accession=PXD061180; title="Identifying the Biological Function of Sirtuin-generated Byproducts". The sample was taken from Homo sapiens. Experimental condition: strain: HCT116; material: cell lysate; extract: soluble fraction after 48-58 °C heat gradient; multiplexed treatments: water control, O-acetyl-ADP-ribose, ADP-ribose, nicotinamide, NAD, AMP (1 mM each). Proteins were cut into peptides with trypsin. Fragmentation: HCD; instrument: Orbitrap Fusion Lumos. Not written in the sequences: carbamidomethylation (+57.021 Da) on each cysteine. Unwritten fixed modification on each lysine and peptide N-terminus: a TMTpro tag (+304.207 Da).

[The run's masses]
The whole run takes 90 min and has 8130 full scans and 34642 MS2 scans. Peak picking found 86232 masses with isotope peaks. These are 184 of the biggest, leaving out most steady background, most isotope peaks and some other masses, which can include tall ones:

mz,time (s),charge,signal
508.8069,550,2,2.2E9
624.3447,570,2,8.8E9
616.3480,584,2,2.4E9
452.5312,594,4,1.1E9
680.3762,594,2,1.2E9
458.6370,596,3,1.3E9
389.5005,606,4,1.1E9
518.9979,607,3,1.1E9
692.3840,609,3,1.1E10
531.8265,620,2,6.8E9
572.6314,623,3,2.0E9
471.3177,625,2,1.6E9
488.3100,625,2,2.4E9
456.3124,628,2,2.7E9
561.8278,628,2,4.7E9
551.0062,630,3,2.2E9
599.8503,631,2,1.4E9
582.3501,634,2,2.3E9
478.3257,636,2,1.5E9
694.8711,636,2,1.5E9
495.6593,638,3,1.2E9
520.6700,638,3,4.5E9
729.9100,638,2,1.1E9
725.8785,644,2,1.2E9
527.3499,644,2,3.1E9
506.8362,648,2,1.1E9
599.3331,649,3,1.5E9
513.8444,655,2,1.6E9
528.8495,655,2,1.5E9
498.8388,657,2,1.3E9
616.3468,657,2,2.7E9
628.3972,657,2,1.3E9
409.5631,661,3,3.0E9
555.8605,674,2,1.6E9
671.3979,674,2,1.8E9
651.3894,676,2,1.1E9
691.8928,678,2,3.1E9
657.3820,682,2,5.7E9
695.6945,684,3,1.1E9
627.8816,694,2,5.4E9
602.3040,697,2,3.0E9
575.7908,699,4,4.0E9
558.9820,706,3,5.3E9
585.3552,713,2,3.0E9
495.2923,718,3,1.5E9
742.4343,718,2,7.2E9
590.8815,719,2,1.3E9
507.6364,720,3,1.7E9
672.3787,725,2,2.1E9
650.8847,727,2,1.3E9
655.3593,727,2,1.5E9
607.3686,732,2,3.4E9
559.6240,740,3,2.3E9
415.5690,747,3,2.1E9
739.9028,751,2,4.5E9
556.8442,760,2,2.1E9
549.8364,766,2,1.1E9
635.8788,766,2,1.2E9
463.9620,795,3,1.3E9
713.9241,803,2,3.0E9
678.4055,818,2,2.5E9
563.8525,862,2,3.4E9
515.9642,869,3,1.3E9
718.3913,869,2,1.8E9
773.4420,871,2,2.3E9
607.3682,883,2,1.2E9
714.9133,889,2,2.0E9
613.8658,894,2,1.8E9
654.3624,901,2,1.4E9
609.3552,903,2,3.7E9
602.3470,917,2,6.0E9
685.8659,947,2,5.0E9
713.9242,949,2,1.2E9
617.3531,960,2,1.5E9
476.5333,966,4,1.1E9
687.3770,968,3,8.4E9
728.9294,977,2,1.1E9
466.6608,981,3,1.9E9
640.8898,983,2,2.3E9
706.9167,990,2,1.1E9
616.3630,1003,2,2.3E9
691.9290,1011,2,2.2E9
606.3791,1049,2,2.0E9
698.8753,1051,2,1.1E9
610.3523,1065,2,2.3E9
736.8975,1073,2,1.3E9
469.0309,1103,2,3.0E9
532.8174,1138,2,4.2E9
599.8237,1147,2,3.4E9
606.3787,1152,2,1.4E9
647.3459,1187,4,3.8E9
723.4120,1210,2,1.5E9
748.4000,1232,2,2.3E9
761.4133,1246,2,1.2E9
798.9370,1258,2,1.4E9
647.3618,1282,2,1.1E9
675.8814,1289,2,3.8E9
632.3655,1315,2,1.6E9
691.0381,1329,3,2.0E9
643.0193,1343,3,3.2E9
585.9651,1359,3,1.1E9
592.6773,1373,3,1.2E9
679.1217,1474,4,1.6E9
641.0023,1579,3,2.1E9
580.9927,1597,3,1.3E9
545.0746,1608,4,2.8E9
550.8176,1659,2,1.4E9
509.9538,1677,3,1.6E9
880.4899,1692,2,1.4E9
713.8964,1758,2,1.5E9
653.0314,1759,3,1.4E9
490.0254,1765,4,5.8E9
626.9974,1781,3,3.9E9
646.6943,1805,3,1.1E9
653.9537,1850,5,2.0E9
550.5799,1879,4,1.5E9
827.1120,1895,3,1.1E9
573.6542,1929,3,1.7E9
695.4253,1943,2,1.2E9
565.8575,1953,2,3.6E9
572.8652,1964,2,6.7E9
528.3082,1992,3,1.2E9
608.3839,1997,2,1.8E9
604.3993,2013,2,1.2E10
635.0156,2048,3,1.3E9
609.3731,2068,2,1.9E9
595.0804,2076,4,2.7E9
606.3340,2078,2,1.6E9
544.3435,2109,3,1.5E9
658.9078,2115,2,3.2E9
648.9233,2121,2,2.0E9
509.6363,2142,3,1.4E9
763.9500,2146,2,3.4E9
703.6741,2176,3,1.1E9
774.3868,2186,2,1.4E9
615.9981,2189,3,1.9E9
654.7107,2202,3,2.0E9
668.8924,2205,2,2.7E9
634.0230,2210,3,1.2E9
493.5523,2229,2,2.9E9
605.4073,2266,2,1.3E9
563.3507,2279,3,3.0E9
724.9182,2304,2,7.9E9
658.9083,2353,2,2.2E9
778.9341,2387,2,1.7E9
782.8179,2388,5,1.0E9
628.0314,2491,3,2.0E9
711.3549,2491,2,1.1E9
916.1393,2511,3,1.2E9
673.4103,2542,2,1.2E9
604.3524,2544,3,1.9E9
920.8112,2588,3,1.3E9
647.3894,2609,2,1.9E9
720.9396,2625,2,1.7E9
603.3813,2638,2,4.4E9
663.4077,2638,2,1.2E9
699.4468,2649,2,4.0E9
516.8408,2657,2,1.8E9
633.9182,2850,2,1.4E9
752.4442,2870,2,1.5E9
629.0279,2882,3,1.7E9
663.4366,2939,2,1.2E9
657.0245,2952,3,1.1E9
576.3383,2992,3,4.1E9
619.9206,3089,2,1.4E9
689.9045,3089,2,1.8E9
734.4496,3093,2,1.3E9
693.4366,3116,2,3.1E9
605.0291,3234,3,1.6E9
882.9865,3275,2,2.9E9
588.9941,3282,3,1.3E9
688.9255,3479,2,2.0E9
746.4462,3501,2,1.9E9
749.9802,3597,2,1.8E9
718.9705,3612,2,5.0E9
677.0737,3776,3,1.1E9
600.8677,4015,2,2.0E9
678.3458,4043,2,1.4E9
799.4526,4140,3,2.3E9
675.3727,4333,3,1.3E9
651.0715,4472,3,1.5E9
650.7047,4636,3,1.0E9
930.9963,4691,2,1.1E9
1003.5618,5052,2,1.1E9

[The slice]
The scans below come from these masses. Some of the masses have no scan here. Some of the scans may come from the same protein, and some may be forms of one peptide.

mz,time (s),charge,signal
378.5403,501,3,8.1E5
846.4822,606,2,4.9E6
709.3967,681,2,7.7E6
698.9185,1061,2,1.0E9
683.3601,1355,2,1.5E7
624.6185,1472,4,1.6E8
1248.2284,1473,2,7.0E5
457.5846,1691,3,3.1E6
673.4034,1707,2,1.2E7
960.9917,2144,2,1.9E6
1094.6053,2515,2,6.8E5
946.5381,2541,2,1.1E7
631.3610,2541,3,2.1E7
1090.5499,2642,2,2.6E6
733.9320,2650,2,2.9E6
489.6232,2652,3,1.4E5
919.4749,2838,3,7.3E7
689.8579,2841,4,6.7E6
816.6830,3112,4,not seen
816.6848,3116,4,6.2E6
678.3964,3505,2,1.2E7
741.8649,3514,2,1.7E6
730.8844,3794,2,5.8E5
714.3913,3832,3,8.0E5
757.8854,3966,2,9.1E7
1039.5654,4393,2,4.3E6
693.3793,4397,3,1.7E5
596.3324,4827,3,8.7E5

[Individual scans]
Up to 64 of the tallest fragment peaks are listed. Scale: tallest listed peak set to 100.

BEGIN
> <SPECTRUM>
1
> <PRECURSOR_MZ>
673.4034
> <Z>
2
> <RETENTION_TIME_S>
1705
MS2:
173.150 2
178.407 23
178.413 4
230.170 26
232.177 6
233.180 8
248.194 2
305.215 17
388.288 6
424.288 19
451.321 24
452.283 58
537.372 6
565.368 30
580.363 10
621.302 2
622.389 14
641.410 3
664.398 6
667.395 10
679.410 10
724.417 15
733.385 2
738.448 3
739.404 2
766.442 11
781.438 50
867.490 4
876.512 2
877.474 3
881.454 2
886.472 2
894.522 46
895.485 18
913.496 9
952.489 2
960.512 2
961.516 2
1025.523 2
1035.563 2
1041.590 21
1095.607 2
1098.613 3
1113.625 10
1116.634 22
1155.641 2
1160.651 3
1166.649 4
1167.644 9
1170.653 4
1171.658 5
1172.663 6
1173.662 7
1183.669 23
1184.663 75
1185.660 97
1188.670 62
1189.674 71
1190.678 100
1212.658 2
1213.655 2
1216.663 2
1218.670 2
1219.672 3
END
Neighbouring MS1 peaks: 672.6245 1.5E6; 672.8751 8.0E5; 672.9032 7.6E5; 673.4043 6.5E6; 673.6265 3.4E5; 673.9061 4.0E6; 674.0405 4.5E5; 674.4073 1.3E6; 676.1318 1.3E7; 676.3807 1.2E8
Interpreted peaks: b1 at 452.28, y5 at 781.44, y6 at 894.52, b2 at 565.37, y1 at 451.32, a1 at 424.29, b6 at 895.49, cleaved tag at 305.22, y4 at 724.42, b3 at 622.39, b5 at 766.44, b4 at 679.41, y3 at 667.40, y2 at 580.36, prec-H2O²⁺ at 664.40, a2 at 537.37, a6 at 867.49, a5 at 738.45, b6-H2O at 877.47, y6-H2O at 876.51
Candidate: FLGGSEK
Chance of being right: 99%
Source protein: Protein Njmu-R1 (C17orf75, Q9HAS0)

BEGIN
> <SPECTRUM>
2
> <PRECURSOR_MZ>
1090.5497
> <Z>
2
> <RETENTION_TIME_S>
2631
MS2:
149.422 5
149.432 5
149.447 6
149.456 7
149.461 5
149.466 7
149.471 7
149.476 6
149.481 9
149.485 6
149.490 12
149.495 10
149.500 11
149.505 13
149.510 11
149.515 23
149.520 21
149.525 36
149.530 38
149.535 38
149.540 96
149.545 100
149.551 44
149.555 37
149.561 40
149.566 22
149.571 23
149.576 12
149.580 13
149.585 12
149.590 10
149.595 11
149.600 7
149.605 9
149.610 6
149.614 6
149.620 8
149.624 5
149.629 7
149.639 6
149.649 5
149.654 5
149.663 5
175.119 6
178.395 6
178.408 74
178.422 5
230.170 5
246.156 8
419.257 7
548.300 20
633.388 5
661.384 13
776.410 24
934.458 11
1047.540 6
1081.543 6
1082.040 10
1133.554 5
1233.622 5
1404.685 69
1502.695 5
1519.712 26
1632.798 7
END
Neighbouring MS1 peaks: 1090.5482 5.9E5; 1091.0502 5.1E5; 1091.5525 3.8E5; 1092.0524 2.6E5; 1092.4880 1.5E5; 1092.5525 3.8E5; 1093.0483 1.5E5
Interpreted peaks: y14 at 1519.71, b4 at 776.41, b2 at 548.30, b3 at 661.38, y9 at 934.46, prec-NH3²⁺ at 1082.04, y2 at 246.16, y15 at 1632.80, b1 at 419.26, prec-H2O²⁺ at 1081.54, y10 at 1047.54, y1 at 175.12, b7 at 1133.55, y14-NH3 at 1502.70, y11 at 1233.62, a3 at 633.39
Candidate: NEIN(deam)GNWISASSINEAR
Chance of being right: 99%
Source protein: Programmed cell death protein 4 (PDCD4, Q53EL6)

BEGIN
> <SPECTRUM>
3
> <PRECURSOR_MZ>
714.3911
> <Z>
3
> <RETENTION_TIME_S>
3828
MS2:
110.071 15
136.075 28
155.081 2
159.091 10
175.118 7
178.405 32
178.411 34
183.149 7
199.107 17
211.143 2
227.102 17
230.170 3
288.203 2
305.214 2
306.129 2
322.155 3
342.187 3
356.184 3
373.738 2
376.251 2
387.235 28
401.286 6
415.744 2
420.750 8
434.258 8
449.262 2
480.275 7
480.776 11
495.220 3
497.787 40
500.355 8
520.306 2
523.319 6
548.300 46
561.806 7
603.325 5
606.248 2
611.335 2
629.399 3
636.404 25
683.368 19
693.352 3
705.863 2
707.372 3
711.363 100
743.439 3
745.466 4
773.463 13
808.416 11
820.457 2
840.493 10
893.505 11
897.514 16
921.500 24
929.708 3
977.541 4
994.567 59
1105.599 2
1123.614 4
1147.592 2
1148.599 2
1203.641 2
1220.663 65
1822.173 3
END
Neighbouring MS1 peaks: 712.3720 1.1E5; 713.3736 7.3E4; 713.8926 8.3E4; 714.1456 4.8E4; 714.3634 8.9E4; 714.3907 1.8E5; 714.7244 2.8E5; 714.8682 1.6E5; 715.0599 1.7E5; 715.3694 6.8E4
Interpreted peaks: b3 at 711.36, y11 at 1220.66, y9 at 994.57, b2 at 548.30, y9²⁺ at 497.79, immonium Y at 136.08, b5 at 921.50, a3 at 683.37, int PE at 227.10, int PE-CO at 199.11, y8 at 897.51, b4 at 808.42, a5 at 893.51, y7 at 840.49, y4 at 500.36, y7²⁺ at 420.75, b1 at 434.26, int PI-CO at 183.15, y1 at 175.12, y3 at 401.29, y9-NH3 at 977.54, y10 at 1123.61, int PGPNE at 495.22, y5 at 629.40, y6 at 743.44, b3-H2O at 693.35, a2 at 520.31, b7+i at 1148.60, y11-NH3 at 1203.64, y10-H2O at 1105.60, b7 at 1147.59, y8²⁺ at 449.26, y2 at 288.20, int PI at 211.14, int PG at 155.08, cleaved tag at 305.21
Candidate: ENYPIPEPGPNEVLLR
Chance of being right: 99%
Source protein: Sorbitol dehydrogenase (SORD, Q00796)

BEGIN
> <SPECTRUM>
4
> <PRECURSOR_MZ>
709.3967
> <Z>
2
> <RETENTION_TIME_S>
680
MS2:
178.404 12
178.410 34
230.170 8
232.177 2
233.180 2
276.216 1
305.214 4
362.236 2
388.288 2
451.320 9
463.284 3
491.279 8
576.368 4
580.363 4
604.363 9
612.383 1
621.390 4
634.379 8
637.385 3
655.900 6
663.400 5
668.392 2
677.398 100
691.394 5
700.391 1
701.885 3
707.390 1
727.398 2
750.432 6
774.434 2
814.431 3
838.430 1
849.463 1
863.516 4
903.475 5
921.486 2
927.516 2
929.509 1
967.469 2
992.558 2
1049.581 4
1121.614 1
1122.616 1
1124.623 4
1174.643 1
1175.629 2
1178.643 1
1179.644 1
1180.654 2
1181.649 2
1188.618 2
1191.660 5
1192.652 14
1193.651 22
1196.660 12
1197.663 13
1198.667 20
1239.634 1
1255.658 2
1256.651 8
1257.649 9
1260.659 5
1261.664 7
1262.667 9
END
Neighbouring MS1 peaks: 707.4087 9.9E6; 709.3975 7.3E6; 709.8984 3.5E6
Interpreted peaks: prec-CH4SO²⁺ at 677.40, y1 at 451.32, b3 at 604.36, b2 at 491.28, y4-CH4SO at 750.43, a4 at 663.40, b6-CH4SO at 903.48, b4 at 691.39, y2 at 580.36, cleaved tag at 305.21, a3 at 576.37, y5-CH4SO at 863.52, y4 at 814.43, a2 at 463.28, b1 at 362.24, b5-CH4SO at 774.43, b6 at 967.47, y6-CH4SO at 992.56, y3 at 727.40, y5 at 927.52, b5 at 838.43, prec-H2O²⁺ at 700.39
Candidate: GEISM(ox)EK
Chance of being right: 90%
Source protein: Microfibrillar-associated protein 1 (MFAP1, P55081)

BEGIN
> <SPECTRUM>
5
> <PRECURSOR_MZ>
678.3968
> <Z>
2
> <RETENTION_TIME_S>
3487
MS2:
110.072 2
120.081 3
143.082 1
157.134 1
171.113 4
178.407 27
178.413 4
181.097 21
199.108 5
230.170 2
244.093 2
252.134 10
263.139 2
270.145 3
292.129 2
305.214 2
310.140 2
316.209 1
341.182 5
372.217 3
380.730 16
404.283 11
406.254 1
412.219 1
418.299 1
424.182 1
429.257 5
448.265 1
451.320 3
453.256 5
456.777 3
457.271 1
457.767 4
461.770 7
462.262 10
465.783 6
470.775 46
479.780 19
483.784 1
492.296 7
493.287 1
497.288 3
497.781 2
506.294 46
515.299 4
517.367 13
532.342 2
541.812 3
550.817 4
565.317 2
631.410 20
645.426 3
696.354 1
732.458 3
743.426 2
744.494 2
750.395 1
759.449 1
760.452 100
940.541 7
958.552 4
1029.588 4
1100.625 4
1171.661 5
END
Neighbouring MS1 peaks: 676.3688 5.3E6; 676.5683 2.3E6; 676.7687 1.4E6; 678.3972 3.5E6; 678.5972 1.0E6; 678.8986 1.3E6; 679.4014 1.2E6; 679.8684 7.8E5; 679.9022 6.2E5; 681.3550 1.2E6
Interpreted peaks: none
Candidate: unassigned

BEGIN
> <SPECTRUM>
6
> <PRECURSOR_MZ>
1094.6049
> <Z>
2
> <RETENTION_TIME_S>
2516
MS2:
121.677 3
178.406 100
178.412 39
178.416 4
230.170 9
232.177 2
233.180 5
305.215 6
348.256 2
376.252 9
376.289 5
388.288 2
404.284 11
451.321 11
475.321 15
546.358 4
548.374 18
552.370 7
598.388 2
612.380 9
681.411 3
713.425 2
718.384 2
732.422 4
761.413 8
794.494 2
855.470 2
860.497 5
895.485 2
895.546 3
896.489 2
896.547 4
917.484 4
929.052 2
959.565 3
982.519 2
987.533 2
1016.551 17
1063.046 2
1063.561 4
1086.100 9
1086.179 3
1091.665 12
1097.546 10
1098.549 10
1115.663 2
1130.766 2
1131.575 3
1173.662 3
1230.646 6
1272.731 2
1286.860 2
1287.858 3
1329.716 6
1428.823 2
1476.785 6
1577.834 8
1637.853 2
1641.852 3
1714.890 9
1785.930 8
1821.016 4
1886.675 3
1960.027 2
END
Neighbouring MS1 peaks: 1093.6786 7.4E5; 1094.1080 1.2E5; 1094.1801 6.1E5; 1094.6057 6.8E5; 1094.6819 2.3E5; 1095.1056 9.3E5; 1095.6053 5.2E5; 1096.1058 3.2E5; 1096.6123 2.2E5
Interpreted peaks: b2 at 475.32, y7 at 1091.67, y1 at 451.32, b8+i at 1098.55, b8 at 1097.55, prec-NH3²⁺ at 1086.10, b1 at 376.25, y2 at 552.37, cleaved tag at 305.22, b3 at 546.36, b5 at 732.42, y5+i at 896.55, y5 at 895.55, y3 at 681.41, b6+i at 896.49, a1 at 348.26, b6 at 895.49, b7 at 982.52, y4 at 794.49
Candidate: AVAGEYSDPVTLETK
Chance of being right: 99%
Source protein: FSD1-like protein (FSD1L, Q9BXM9)

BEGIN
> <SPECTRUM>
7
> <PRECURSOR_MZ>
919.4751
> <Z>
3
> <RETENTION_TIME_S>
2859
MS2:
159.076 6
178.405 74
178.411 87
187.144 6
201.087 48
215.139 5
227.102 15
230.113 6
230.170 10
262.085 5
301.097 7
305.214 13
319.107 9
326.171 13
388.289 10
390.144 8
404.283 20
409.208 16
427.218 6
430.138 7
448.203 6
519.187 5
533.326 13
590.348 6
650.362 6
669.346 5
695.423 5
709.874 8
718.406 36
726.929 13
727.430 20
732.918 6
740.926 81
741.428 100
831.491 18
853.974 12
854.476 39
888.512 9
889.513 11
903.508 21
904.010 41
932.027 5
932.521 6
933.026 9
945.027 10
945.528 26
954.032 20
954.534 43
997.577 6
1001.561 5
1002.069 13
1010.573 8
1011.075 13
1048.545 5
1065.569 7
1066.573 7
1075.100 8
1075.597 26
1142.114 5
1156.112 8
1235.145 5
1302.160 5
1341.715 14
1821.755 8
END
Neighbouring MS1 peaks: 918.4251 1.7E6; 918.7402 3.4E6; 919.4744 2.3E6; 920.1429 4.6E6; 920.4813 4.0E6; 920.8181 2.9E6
Interpreted peaks: b8²⁺+i at 741.43, b8²⁺ at 740.93, y2-H2O at 201.09, b12²⁺+i at 954.53, b11²⁺+i at 904.01, b4 at 718.41, b11²⁺ at 903.51, b1 at 404.28, b12²⁺ at 954.03, b5 at 831.49, cleaved tag at 305.21, b2 at 533.33, b13-NH3²⁺ at 1002.07, int PEV at 326.17, b13²⁺+i at 1011.08, b10²⁺ at 853.97, b6+i at 889.51, b12-H2O²⁺ at 945.03, b6 at 888.51, int CTG at 319.11, int CTGA at 390.14, b13²⁺ at 1010.57, b14²⁺ at 1075.10, b14-NH3²⁺ at 1066.57, int CTG-H2O at 301.10, int TGA at 230.11, y5 at 448.20, int GCK at 650.36, int PEVT at 427.22, b3 at 590.35, b7 at 1048.55, int PEVTIE at 669.35, b13-H2O²⁺ at 1001.56
Candidate: VEGQLGCKPEVTIECTGAEA
Chance of being right: 99%
Source protein: Sorbitol dehydrogenase (SORD, Q00796)

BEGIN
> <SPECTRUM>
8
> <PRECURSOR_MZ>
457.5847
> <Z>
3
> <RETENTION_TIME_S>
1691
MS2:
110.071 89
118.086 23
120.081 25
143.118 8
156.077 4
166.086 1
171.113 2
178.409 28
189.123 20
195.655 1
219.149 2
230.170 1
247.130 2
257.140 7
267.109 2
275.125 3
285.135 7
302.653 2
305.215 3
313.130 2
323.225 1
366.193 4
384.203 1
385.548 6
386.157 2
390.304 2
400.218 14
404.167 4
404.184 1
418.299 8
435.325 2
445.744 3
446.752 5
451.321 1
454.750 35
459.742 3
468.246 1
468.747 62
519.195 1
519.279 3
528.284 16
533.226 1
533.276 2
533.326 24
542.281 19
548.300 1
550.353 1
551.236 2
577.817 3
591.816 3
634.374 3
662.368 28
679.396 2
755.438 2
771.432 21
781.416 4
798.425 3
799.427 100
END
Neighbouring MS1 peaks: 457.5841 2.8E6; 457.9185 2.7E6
Interpreted peaks: b4 at 799.43, immonium H at 110.07, b5²⁺ at 468.75, b3 at 662.37, immonium F at 120.08, b2 at 533.33, y1 at 118.09, a4 at 771.43, y2 at 189.12, b6²⁺ at 542.28, b4²⁺ at 400.22, b1 at 418.30, int HF-CO at 257.14, int HF at 285.14, int EHH at 404.17, b4-H2O at 781.42, a3 at 634.37, b5-H2O²⁺ at 459.74, b7²⁺ at 591.82, cleaved tag at 305.22, int HH at 275.13, int EHH-H2O at 386.16, int EH at 267.11, y2-H2O at 171.11, a1 at 390.30, int EHHF at 551.24, int HH-CO at 247.13, b6-H2O²⁺ at 533.28, int HFV at 384.20, int DEHH at 519.20
Candidate: IDEHHFVAV
Chance of being right: 99%
Source protein: L-aminoadipate-semialdehyde dehydrogenase-phosphopantetheinyl transferase (AASDHPPT, Q9NRN7)

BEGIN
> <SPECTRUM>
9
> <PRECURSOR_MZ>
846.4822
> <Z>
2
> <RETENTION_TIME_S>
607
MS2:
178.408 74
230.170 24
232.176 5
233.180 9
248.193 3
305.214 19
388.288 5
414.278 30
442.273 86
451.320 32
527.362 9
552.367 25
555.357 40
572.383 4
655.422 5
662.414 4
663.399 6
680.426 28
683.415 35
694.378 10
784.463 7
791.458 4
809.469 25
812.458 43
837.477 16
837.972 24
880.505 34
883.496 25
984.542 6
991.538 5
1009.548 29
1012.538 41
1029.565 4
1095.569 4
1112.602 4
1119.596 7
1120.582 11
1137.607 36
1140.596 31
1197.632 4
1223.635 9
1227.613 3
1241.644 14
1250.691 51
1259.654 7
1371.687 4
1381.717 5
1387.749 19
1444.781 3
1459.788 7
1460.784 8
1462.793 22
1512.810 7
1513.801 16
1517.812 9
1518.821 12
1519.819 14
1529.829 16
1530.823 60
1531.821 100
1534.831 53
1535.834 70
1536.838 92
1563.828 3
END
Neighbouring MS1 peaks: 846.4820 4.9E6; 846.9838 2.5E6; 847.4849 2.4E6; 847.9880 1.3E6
Interpreted peaks: b1 at 442.27, y8 at 1250.69, b4 at 812.46, b6 at 1012.54, b2 at 555.36, y7 at 1137.61, b3 at 683.42, y5 at 880.51, y1 at 451.32, b7 at 1140.60, a1 at 414.28, y6 at 1009.55, y3 at 680.43, b5 at 883.50, y4 at 809.47, y2 at 552.37, prec-NH3²⁺ at 837.97, cleaved tag at 305.21, prec-H2O²⁺ at 837.48, b8 at 1241.64, y7-NH3 at 1120.58, b8-H2O at 1223.64, a2 at 527.36, y7-H2O at 1119.60, a4 at 784.46, y3-NH3 at 663.40, a6 at 984.54, a3 at 655.42, y6-H2O at 991.54, a7 at 1112.60, y4-H2O at 791.46, y3-H2O at 662.41
Candidate: HLQEAEQTK
Chance of being right: 99%
Source protein: Importin-9 (IPO9, Q96P70)

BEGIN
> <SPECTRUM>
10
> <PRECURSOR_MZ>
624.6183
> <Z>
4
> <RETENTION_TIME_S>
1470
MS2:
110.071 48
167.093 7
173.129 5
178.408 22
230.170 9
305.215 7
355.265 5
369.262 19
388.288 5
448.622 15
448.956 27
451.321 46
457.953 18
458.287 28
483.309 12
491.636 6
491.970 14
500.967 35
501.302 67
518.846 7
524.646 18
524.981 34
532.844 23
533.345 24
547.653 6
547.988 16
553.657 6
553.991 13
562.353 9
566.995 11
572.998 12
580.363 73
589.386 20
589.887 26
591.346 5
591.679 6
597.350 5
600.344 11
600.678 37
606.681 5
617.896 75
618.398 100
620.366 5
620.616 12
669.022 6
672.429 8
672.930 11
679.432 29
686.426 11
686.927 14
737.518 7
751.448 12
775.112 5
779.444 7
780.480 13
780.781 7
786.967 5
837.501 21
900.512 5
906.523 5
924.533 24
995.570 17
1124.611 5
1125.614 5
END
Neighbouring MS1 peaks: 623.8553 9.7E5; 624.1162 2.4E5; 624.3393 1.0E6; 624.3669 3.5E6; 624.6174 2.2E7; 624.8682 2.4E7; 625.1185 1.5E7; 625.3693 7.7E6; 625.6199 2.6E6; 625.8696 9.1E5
Interpreted peaks: b6²⁺+i at 618.40, b6²⁺ at 617.90, y2 at 580.36, immonium H at 110.07, y1 at 451.32, b8³⁺ at 500.97, b9³⁺+i at 524.98, y3 at 679.43, b7³⁺+i at 458.29, b5²⁺+i at 589.89, y6 at 924.53, b4²⁺+i at 533.35, b4²⁺ at 532.84, y5 at 837.50, b5²⁺ at 589.39, b1²⁺ at 369.26, b9³⁺ at 524.65, b7³⁺ at 457.95, y7 at 995.57, b7²⁺+i at 686.93, y4 at 780.48, b3²⁺ at 483.31, prec-NH3⁴⁺+i at 620.62, b7²⁺ at 686.43, y2-H2O at 562.35, cleaved tag at 305.22, b1 at 737.52, b10³⁺ at 553.66, prec-NH3⁴⁺ at 620.37, y8+i at 1125.61, y6-H2O at 906.52, y8 at 1124.61
Candidate: KPMVLGHEASGTVEK
Chance of being right: 99%
Source protein: Sorbitol dehydrogenase (SORD, Q00796)

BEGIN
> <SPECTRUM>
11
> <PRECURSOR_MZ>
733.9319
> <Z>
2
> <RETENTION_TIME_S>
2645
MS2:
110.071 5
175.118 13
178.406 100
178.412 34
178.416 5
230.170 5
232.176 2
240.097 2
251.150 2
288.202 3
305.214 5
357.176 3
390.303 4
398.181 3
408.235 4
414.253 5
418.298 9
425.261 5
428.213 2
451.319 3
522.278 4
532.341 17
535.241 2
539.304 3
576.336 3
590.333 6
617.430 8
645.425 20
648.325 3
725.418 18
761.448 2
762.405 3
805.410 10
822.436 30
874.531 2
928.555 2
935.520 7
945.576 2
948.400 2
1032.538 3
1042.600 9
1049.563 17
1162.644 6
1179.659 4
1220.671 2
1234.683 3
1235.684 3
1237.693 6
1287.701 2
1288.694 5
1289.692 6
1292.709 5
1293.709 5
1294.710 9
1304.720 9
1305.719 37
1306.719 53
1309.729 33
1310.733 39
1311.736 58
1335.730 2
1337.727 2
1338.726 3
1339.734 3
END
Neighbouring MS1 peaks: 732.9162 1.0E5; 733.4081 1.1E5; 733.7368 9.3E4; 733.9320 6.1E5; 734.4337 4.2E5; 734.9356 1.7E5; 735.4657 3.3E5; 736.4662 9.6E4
Interpreted peaks: y6 at 822.44, b3 at 645.43, prec-NH3²⁺ at 725.42, b2 at 532.34, y8 at 1049.56, y1 at 175.12, y6-NH3 at 805.41, b6 at 1042.60, b1 at 418.30, a3 at 617.43, y7 at 935.52, b7²⁺ at 590.33, cleaved tag at 305.21, immonium H at 110.07, y3 at 425.26, a1 at 390.30, y3-NH3 at 408.24, b7 at 1179.66, y4-NH3 at 522.28, int PWN at 398.18, y2 at 288.20, y8-NH3 at 1032.54, y4 at 539.30, int PWNHI at 648.33, int PWNH at 535.24, b5 at 928.56
Candidate: LNIPWNHIR
Chance of being right: 99%
Source protein: L-aminoadipate-semialdehyde dehydrogenase-phosphopantetheinyl transferase (AASDHPPT, Q9NRN7)

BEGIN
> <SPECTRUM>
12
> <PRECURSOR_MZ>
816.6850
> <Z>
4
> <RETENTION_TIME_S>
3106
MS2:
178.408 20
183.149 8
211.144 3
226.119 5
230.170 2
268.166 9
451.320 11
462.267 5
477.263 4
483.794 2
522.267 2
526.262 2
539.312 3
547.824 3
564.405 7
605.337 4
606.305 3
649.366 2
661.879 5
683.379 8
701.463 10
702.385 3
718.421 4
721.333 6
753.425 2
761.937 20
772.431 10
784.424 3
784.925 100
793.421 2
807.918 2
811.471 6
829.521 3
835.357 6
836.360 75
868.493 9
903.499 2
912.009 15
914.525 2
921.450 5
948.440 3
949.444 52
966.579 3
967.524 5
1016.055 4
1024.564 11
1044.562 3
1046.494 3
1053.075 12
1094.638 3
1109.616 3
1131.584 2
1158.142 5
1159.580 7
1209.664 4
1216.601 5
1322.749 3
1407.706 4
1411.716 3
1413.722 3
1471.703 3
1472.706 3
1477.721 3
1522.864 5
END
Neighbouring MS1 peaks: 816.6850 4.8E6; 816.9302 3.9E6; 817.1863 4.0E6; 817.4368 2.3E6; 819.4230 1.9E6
Interpreted peaks: b5 at 836.36, b6 at 949.44, y10²⁺ at 761.94, y13²⁺ at 912.01, y16²⁺ at 1053.08, y15²⁺ at 1024.56, y1 at 451.32, y18³⁺ at 772.43, y3 at 701.46, int PLG at 268.17, y12²⁺ at 868.49, y15³⁺ at 683.38, int IP-CO at 183.15, y2 at 564.41, b8 at 1159.58, y11²⁺ at 811.47, b4 at 721.33, y10 at 1522.86, int PQ at 226.12, a6 at 921.45, b9 at 1216.60, y14-NH3²⁺ at 967.52, y18²⁺ at 1158.14, y8²⁺ at 661.88, y7 at 1209.66, b2 at 477.26, y9²⁺ at 718.42, y7²⁺ at 605.34, y15-NH3²⁺ at 1016.06, y16³⁺ at 702.39, y17²⁺ at 1109.62, y8 at 1322.75, y4 at 829.52, y6 at 1094.64, y6²⁺ at 547.82, y6-NH3²⁺ at 539.31, int IP at 211.14, y5 at 966.58, b3 at 606.31, b7 at 1046.49, y16-NH3²⁺ at 1044.56, a8 at 1131.58, int PQSNV at 526.26, y10-NH3²⁺ at 753.43, y5²⁺ at 483.79, y13-NH3²⁺ at 903.50
Candidate: GDEDDIPLGPQSNVSLLDQHQHLK
Chance of being right: 99%
Source protein: Probable ATP-dependent RNA helicase DDX41 (DDX41, Q9UJV9)

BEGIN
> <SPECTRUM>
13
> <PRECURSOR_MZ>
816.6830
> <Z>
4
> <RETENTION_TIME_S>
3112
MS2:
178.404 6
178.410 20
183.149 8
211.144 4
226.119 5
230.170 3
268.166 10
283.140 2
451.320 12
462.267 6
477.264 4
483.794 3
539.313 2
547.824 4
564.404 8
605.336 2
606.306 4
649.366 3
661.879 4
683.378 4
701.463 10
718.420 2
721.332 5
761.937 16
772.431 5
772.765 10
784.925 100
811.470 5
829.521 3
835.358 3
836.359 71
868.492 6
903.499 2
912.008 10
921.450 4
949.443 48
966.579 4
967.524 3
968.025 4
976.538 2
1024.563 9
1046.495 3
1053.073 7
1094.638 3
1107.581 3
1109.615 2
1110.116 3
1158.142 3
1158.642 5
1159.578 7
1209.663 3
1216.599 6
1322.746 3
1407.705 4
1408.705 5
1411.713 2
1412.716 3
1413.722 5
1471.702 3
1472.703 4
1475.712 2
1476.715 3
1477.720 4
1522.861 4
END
Same precursor as scan 12 and at about the same time. The peaks in common include scan 12's y12²⁺, y13²⁺, y15²⁺, y15³⁺, y16²⁺, y17²⁺, y18²⁺ and y18³⁺.
Interpreted peaks: b5 at 836.36, b6 at 949.44, y10²⁺ at 761.94, y1 at 451.32, y3 at 701.46, y18³⁺+i at 772.77, y13²⁺ at 912.01, int PLG at 268.17, y15²⁺ at 1024.56, int IP-CO at 183.15, y2 at 564.40, y16²⁺ at 1053.07, b8 at 1159.58, y12²⁺ at 868.49, b9 at 1216.60, y18³⁺ at 772.43, y11²⁺ at 811.47, y18²⁺+i at 1158.64, b4 at 721.33, int PQ at 226.12, a6 at 921.45, y14-NH3²⁺+i at 968.03, y15³⁺ at 683.38, y5 at 966.58, b2 at 477.26, int IP at 211.14, y10 at 1522.86, y8²⁺ at 661.88, b3 at 606.31, y6²⁺ at 547.82, y18²⁺ at 1158.14, y7 at 1209.66, y4 at 829.52, y17²⁺+i at 1110.12, y6 at 1094.64, b7 at 1046.50, y8 at 1322.75, y14-NH3²⁺ at 967.52, y5²⁺ at 483.79, y13-NH3²⁺ at 903.50, y7²⁺ at 605.34, y9²⁺ at 718.42, int GPQ at 283.14, y17²⁺ at 1109.62, y6-NH3²⁺ at 539.31
Candidate: GDEDDIPLGPQSNVSLLDQHQHLK
Chance of being right: 99%
Source protein: Probable ATP-dependent RNA helicase DDX41 (DDX41, Q9UJV9)

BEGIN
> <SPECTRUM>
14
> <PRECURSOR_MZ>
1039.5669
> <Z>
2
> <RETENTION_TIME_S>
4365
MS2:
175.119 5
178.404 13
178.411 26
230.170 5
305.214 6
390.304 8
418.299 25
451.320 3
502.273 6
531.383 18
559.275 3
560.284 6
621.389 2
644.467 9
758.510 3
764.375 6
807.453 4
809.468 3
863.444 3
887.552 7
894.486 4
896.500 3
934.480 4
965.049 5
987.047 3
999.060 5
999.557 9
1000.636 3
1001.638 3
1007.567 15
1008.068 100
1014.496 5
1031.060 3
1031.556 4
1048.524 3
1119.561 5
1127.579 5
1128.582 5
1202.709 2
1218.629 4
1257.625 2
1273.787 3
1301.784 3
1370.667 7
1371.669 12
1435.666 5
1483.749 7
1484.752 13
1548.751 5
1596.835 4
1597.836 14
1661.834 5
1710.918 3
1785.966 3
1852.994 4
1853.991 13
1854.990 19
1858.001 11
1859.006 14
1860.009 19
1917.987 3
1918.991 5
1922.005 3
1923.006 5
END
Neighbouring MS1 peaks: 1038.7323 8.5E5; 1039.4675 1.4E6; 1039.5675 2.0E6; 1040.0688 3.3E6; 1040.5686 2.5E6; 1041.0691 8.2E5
Interpreted peaks: b1 at 418.30, b2 at 531.38, prec-CH4SO²⁺ at 1007.57, b3 at 644.47, a1 at 390.30, b5 at 887.55, y14-CH4SO at 1483.75, y13-CH4SO at 1370.67, cleaved tag at 305.21, y5 at 502.27, y1 at 175.12, y11-CH4SO+i at 1128.58, y10-CH4SO at 1014.50, y11-CH4SO at 1127.58, y15-CH4SO at 1596.84, prec-NH3²⁺+i at 1031.56, b6+i at 1001.64, b4 at 758.51, b6 at 1000.64, prec-NH3²⁺ at 1031.06
Candidate: LIINELSNVM(ox)EANAAR
Chance of being right: 99%
Source protein: Importin-9 (IPO9, Q96P70)

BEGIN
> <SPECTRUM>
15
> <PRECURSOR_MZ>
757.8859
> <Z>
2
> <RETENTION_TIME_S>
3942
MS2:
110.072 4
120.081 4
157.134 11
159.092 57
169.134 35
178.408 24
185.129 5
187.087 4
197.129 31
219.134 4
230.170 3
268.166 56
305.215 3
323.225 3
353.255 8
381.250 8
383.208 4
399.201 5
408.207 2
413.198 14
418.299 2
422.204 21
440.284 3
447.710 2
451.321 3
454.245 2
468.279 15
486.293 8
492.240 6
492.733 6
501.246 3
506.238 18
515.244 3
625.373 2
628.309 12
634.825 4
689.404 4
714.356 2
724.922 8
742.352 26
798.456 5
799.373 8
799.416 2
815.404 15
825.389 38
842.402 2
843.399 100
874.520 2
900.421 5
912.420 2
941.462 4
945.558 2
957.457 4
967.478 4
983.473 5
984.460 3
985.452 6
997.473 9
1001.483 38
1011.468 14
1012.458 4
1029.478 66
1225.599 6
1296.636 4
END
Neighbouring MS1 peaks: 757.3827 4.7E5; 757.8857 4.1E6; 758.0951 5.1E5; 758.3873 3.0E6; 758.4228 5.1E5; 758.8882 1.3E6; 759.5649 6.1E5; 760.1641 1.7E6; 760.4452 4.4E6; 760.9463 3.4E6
Interpreted peaks: b4 at 843.40, b5 at 1029.48, immonium W at 159.09, int PVA at 268.17, b4-H2O at 825.39, a5 at 1001.48, int PV-CO at 169.13, int PV at 197.13, b3 at 742.35, b1 at 468.28, a4 at 815.40, b5-H2O at 1011.47, b2 at 628.31, int AI-CO at 157.13, y5 at 486.29, int PVAI at 381.25, b7 at 1225.60, int AI at 185.13, y2 at 219.13, b8 at 1296.64, b5-NH3 at 1012.46, int WPV at 383.21, a1 at 440.28, cleaved tag at 305.22, a3 at 714.36, int WPVA at 454.25
Candidate: YCNTWPVAIS
Chance of being right: 99%
Source protein: Sorbitol dehydrogenase (SORD, Q00796)

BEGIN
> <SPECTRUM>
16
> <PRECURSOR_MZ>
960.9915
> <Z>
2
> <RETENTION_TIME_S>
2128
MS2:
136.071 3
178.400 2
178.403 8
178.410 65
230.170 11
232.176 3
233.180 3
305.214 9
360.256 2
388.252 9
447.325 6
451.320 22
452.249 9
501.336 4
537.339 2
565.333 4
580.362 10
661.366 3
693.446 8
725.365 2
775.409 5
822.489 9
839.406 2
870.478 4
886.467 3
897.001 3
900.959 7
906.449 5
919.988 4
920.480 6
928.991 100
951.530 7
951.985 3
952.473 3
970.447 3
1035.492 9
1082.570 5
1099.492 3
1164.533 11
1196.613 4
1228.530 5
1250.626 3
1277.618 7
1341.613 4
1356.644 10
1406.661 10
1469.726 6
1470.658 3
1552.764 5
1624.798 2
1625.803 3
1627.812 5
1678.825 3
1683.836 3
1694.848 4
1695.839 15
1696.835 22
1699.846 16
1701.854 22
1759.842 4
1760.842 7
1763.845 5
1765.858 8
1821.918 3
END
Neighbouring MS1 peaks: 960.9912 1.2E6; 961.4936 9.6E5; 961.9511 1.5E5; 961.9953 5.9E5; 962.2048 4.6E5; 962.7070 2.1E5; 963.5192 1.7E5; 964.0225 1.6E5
Interpreted peaks: prec-CH4SO²⁺ at 928.99, y1 at 451.32, b7-CH4SO at 1164.53, y2 at 580.36, b9-CH4SO at 1406.66, y8 at 1356.64, y4 at 822.49, cleaved tag at 305.21, b6-CH4SO at 1035.49, b1 at 452.25, y3 at 693.45, y5 at 951.53, b8-CH4SO at 1277.62, y9 at 1469.73, b7 at 1228.53, y6 at 1082.57, b5-CH4SO at 906.45, b4-CH4SO at 775.41, y7 at 1196.61, b2-CH4SO at 501.34, b2 at 565.33, b8 at 1341.61, b3-CH4SO at 661.37, prec-H2O²⁺ at 951.99, b6 at 1099.49, b5 at 970.45, b9 at 1470.66, prec-NH3²⁺ at 952.47, a2 at 537.34, b3 at 725.37, b4 at 839.41
Candidate: M(ox)ICNMEELEK
Chance of being right: 99%
Source protein: Importin-9 (IPO9, Q96P70)

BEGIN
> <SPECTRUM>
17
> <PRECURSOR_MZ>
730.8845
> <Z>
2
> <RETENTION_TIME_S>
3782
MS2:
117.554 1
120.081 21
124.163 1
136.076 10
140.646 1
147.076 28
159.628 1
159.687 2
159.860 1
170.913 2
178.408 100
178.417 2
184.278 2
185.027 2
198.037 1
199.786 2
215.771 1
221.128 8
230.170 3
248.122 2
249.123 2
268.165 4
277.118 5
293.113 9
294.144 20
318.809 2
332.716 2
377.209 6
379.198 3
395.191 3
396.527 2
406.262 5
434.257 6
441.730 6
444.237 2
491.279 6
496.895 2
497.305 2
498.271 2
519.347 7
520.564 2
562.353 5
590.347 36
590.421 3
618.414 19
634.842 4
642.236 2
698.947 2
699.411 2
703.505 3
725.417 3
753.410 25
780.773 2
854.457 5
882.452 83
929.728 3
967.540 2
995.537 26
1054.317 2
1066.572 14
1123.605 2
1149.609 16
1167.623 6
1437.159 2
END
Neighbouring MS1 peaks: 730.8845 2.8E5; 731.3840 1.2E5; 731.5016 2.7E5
Interpreted peaks: b5 at 882.45, b3 at 590.35, y1 at 147.08, b6 at 995.54, b4 at 753.41, immonium F at 120.08, y2 at 294.14, b8-H2O at 1149.61, b7 at 1066.57, immonium Y at 136.08, int YE at 293.11, int TF-CO at 221.13, b2 at 491.28, b1 at 434.26, b8 at 1167.62, a3 at 562.35, a1 at 406.26, y2-NH3 at 277.12, a5 at 854.46, y3 at 395.19, a4 at 725.42, int TF at 249.12, a6 at 967.54
Candidate: EGVYELATFQ
Chance of being right: 99%
Source protein: Protein NipSnap homolog 3A (NIPSNAP3A, Q9UFN0)

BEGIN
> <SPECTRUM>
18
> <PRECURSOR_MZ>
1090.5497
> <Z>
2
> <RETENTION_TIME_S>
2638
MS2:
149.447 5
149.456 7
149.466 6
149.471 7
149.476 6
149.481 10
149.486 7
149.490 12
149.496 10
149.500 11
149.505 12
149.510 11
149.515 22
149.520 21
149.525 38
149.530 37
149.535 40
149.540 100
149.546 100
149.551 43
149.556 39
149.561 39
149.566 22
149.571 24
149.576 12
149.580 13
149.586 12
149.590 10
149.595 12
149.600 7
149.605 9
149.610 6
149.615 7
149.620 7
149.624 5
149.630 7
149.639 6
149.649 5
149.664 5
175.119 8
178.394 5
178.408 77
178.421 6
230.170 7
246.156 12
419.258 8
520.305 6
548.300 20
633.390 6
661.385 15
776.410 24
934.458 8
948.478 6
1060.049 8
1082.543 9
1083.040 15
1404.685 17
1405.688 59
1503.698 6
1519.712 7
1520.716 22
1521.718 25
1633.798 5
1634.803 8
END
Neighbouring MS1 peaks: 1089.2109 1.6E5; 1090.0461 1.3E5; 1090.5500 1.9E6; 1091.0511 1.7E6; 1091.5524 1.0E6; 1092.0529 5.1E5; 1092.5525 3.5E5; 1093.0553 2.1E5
Same precursor as scan 2 and at about the same time. The peaks in common include scan 2's b1, b2, b3, b4, y1, y2, y9 and y14.
Interpreted peaks: b4 at 776.41, b2 at 548.30, b3 at 661.39, y2 at 246.16, b1 at 419.26, y9 at 934.46, y1 at 175.12, y14 at 1519.71, a3 at 633.39, a2 at 520.31
Candidate: NEIN(deam)GNWISASSINEAR
Chance of being right: 85%
Other contenders: something else 15%
Source protein: Programmed cell death protein 4 (PDCD4, Q53EL6)

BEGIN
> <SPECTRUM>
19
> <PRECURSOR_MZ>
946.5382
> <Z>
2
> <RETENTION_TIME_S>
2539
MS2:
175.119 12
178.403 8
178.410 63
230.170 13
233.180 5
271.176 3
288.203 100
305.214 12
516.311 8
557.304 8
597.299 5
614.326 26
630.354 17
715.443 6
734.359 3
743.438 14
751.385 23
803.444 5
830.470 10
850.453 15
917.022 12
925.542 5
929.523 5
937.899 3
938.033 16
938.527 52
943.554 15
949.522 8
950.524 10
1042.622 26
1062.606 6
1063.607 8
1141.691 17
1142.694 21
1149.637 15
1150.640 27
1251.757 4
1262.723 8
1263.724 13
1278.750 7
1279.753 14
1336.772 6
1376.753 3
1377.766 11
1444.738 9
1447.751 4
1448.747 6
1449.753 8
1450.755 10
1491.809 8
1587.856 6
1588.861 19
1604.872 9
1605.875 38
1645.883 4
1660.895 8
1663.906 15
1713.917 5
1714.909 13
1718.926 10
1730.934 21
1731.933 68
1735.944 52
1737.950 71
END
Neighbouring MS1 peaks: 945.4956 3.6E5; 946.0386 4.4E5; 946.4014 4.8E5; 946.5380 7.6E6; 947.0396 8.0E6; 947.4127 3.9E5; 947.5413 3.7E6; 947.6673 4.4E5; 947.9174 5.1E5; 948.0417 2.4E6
Interpreted peaks: y2 at 288.20, b7 at 1042.62, y6 at 614.33, y7 at 751.39, b8+i at 1142.69, b8 at 1141.69, b3 at 630.35, prec-NH3²⁺ at 938.03, y8 at 850.45, b6 at 943.55, y11 at 1149.64, b4 at 743.44, y1 at 175.12, cleaved tag at 305.21, b5 at 830.47, y9+i at 950.52, b13 at 1604.87, y9 at 949.52, b2 at 516.31, y12 at 1262.72, y10+i at 1063.61, y5 at 557.30, b9 at 1278.75, b13-NH3 at 1587.86, y10 at 1062.61, a4 at 715.44, b6-H2O at 925.54, y6-NH3 at 597.30, y7-NH3 at 734.36, y2-NH3 at 271.18, y13 at 1376.75
Candidate: PNNLSLVVHGPGDLR
Chance of being right: 99%
Source protein: Sorbitol dehydrogenase (SORD, Q00796)

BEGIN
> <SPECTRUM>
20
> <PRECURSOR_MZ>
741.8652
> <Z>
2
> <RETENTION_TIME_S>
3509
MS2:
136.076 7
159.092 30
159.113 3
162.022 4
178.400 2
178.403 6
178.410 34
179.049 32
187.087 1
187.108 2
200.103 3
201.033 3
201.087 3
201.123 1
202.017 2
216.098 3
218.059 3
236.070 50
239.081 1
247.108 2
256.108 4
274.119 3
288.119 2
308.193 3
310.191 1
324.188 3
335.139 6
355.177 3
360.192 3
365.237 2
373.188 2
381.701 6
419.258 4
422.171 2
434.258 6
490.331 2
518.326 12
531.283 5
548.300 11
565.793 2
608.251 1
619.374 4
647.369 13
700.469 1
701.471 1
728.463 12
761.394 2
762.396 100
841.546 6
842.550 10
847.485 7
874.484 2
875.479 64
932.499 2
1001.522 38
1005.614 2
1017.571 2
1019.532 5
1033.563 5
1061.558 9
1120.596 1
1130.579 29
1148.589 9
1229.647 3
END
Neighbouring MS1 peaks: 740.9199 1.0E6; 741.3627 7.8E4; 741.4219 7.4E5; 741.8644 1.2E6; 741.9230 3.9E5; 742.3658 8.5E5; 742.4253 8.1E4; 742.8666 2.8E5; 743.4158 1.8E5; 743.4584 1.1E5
Interpreted peaks: b4 at 762.40, b5 at 875.48, y2 at 236.07, y1 at 179.05, immonium W at 159.09, b7-H2O at 1130.58, b3 at 647.37, b2 at 548.30, b6 at 1061.56, b7 at 1148.59, a5 at 847.49, y3 at 335.14, b1 at 434.26, a6 at 1033.56, a3 at 619.37, int WS-H2O at 256.11, b8-H2O at 1229.65, int WSV-H2O at 355.18, int WS at 274.12, y2-H2O at 218.06, int SV-CO at 159.11, int WSV at 373.19, y4 at 422.17, int SV at 187.11, a7 at 1120.60, y5 at 608.25
Candidate: ENVDLWSVGC
Chance of being right: 50%
Other contenders: ENVDIWSVGC 50%
These differ only by I and L, which have the same mass.
Source protein: Mitogen-activated protein kinase 8 (MAPK8, P45983) (or a close relative)

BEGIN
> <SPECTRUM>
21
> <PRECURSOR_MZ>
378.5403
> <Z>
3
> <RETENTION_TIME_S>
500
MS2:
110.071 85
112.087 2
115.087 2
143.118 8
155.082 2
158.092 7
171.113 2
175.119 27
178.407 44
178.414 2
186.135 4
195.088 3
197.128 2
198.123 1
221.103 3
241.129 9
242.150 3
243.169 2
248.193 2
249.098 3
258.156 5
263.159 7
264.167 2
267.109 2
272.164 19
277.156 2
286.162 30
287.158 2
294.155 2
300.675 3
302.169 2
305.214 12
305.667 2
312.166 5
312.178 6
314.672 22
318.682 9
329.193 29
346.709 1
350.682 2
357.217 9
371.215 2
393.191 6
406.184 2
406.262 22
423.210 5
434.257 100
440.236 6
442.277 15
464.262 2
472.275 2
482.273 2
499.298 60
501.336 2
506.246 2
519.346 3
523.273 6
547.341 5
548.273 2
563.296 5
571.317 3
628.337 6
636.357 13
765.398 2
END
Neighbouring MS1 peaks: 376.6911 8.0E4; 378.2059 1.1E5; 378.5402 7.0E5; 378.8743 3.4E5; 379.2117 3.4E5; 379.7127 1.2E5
Interpreted peaks: b1 at 434.26, immonium H at 110.07, y5-CH4SO at 499.30, b2²⁺ at 286.16, y3-CH4SO at 329.19, y1 at 175.12, a1 at 406.26, b3²⁺ at 314.67, y4-CH4SO at 442.28, y6-CH4SO at 636.36, cleaved tag at 305.21, y6-CH4SO²⁺ at 318.68, int GI-CO at 143.12, y1-NH3 at 158.09, y3 at 393.19, b3 at 628.34, y5 at 563.30, y2-CH4SO at 258.16, int HG at 195.09, int GIA at 242.15, b2 at 571.32, int GI at 171.11, immonium R-NH3 at 112.09, b2-H2O²⁺ at 277.16, b3-H2O²⁺ at 305.67, y6²⁺ at 350.68, b4²⁺ at 371.22
Candidate: EHGIAM(ox)R
Chance of being right: 95%
Source protein: COX assembly mitochondrial protein 2 homolog (CMC2, Q9NRP2)

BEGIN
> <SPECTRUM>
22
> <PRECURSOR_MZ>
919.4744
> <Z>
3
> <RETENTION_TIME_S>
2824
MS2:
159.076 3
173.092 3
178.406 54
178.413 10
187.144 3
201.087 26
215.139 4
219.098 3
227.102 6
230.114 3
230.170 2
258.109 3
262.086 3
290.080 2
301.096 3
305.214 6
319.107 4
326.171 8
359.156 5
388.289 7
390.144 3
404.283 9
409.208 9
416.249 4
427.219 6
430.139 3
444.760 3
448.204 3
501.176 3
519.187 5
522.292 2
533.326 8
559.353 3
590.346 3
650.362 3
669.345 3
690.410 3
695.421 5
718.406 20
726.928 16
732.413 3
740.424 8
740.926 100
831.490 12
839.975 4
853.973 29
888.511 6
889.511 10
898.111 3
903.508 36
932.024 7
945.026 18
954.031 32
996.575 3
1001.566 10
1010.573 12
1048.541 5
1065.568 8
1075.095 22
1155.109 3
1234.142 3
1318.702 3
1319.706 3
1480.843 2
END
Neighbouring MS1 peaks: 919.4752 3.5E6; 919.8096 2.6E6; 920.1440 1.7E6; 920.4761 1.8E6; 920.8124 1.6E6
The same precursor as scan 7. Shared peaks include that scan's b7, b8²⁺, b10²⁺, b11²⁺, b12²⁺, b13²⁺, b14²⁺ and y5.
Interpreted peaks: b8²⁺ at 740.93, b11²⁺ at 903.51, b12²⁺ at 954.03, b10²⁺ at 853.97, y2-H2O at 201.09, b14²⁺ at 1075.10, b4 at 718.41, b12-H2O²⁺ at 945.03, b5 at 831.49, b13²⁺ at 1010.57, b13-H2O²⁺ at 1001.57, b1 at 404.28, b2 at 533.33, int PEV at 326.17, b6 at 888.51, int PEVT at 427.22, int PE at 227.10, cleaved tag at 305.21, b7 at 1048.54, int TGAE at 359.16, int CTG at 319.11, int TI at 215.14, int GCK at 650.36, int CTG-H2O at 301.10, int TGA at 230.11, b8-NH3²⁺ at 732.41, int GAE at 258.11, int PEVTIE at 669.35, a4 at 690.41, y5 at 448.20, int CT at 262.09, int TI-CO at 187.14, int CTGA at 390.14, y2 at 219.10, int TG at 159.08, b15²⁺ at 1155.11, b3 at 590.35, b17²⁺ at 1234.14, b8 at 1480.84, int EC at 290.08
Candidate: VEGQLGCKPEVTIECTGAEA
Chance of being right: 99%
Source protein: Sorbitol dehydrogenase (SORD, Q00796)

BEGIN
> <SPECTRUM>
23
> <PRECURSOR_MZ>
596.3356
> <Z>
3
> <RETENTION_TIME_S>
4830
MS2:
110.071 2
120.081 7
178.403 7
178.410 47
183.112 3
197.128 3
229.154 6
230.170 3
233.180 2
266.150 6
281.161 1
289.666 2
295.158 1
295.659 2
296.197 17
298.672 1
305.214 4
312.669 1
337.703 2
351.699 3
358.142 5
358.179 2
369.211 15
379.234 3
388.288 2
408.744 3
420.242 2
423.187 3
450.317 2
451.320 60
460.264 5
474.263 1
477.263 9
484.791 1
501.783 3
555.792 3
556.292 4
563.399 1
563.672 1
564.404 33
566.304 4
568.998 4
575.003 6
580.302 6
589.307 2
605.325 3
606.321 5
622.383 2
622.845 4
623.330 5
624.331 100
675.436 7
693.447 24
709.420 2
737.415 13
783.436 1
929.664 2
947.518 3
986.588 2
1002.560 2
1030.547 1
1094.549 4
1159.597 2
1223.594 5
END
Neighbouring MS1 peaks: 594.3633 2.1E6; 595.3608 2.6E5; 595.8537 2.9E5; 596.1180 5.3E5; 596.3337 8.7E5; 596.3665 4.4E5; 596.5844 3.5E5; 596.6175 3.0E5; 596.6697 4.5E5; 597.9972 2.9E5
Interpreted peaks: b3 at 624.33, y1 at 451.32, y2 at 564.40, y3 at 693.45, b4 at 737.42, b2 at 477.26, immonium F at 120.08, y3-H2O at 675.44, prec-CH4SO³⁺ at 575.00, b3-H2O at 606.32, int D(-h2o)LM(ox) at 358.14, b8 at 1223.59, b7 at 1094.55, cleaved tag at 305.21, b6 at 947.52, b1 at 420.24, a4 at 709.42, int FID(-h2o) at 358.18, b8-CH4SO at 1159.60, y6-CH4SO at 986.59, b7-CH4SO at 1030.55
Candidate: DGFID(-h2o)LM(ox)ELK
Chance of being right: 90%
Source protein: EF-hand domain-containing protein D2 (EFHD2, Q96C19) (or a close relative)

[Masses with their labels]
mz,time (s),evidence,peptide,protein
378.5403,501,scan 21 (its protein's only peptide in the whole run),EHGIAM(ox)R,CMC2 (rests on one peptide)
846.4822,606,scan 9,HLQEAEQTK,IPO9
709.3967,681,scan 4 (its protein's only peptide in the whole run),GEISM(ox)EK,MFAP1 (rests on one peptide)
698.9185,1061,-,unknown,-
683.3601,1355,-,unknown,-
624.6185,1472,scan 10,KPMVLGHEASGTVEK,SORD
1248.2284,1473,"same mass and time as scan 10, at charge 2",KPMVLGHEASGTVEK,SORD
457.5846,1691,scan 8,IDEHHFVAV,AASDHPPT
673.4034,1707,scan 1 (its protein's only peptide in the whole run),FLGGSEK,C17orf75 (rests on one peptide)
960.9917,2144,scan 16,M(ox)ICNMEELEK,IPO9
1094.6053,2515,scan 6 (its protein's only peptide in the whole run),AVAGEYSDPVTLETK,FSD1L (rests on one peptide)
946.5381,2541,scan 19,PNNLSLVVHGPGDLR,SORD
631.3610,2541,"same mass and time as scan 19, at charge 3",PNNLSLVVHGPGDLR,SORD
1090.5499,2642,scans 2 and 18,NEIN(deam)GNWISASSINEAR,PDCD4
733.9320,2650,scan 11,LNIPWNHIR,AASDHPPT
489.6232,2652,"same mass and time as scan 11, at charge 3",LNIPWNHIR,AASDHPPT
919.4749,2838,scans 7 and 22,VEGQLGCKPEVTIECTGAEA,SORD
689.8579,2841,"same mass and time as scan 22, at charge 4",VEGQLGCKPEVTIECTGAEA,SORD
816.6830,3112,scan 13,GDEDDIPLGPQSNVSLLDQHQHLK,DDX41
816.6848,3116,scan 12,GDEDDIPLGPQSNVSLLDQHQHLK,DDX41
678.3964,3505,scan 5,unknown,-
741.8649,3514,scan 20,ENVDLWSVGC (I or L uncertain),MAPK8 (or a close relative)
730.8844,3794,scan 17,EGVYELATFQ,NIPSNAP3A
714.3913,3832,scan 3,ENYPIPEPGPNEVLLR,SORD
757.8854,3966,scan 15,YCNTWPVAIS,SORD
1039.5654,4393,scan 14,LIINELSNVM(ox)EANAAR,IPO9
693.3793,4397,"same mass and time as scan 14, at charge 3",LIINELSNVM(ox)EANAAR,IPO9
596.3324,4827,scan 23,DGFID(-h2o)LM(ox)ELK,EFHD2 (or a close relative)

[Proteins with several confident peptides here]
- Scans 3, 7, 10, 15, 19 and 22: 5 peptides of Sorbitol dehydrogenase (SORD, Q00796). These scans cover residues 7-21, 23-38, 64-78, 236-255 and 300-309 of its 357 residues.
- Scans 8 and 11: 2 peptides of L-aminoadipate-semialdehyde dehydrogenase-phosphopantetheinyl transferase (AASDHPPT, Q9NRN7). These scans cover residues 75-83 and 235-243 of its 309 residues.
- Scans 9, 14 and 16: 3 peptides of Importin-9 (IPO9, Q96P70). These scans cover residues 221-230, 428-436 and 920-935 of its 1041 residues.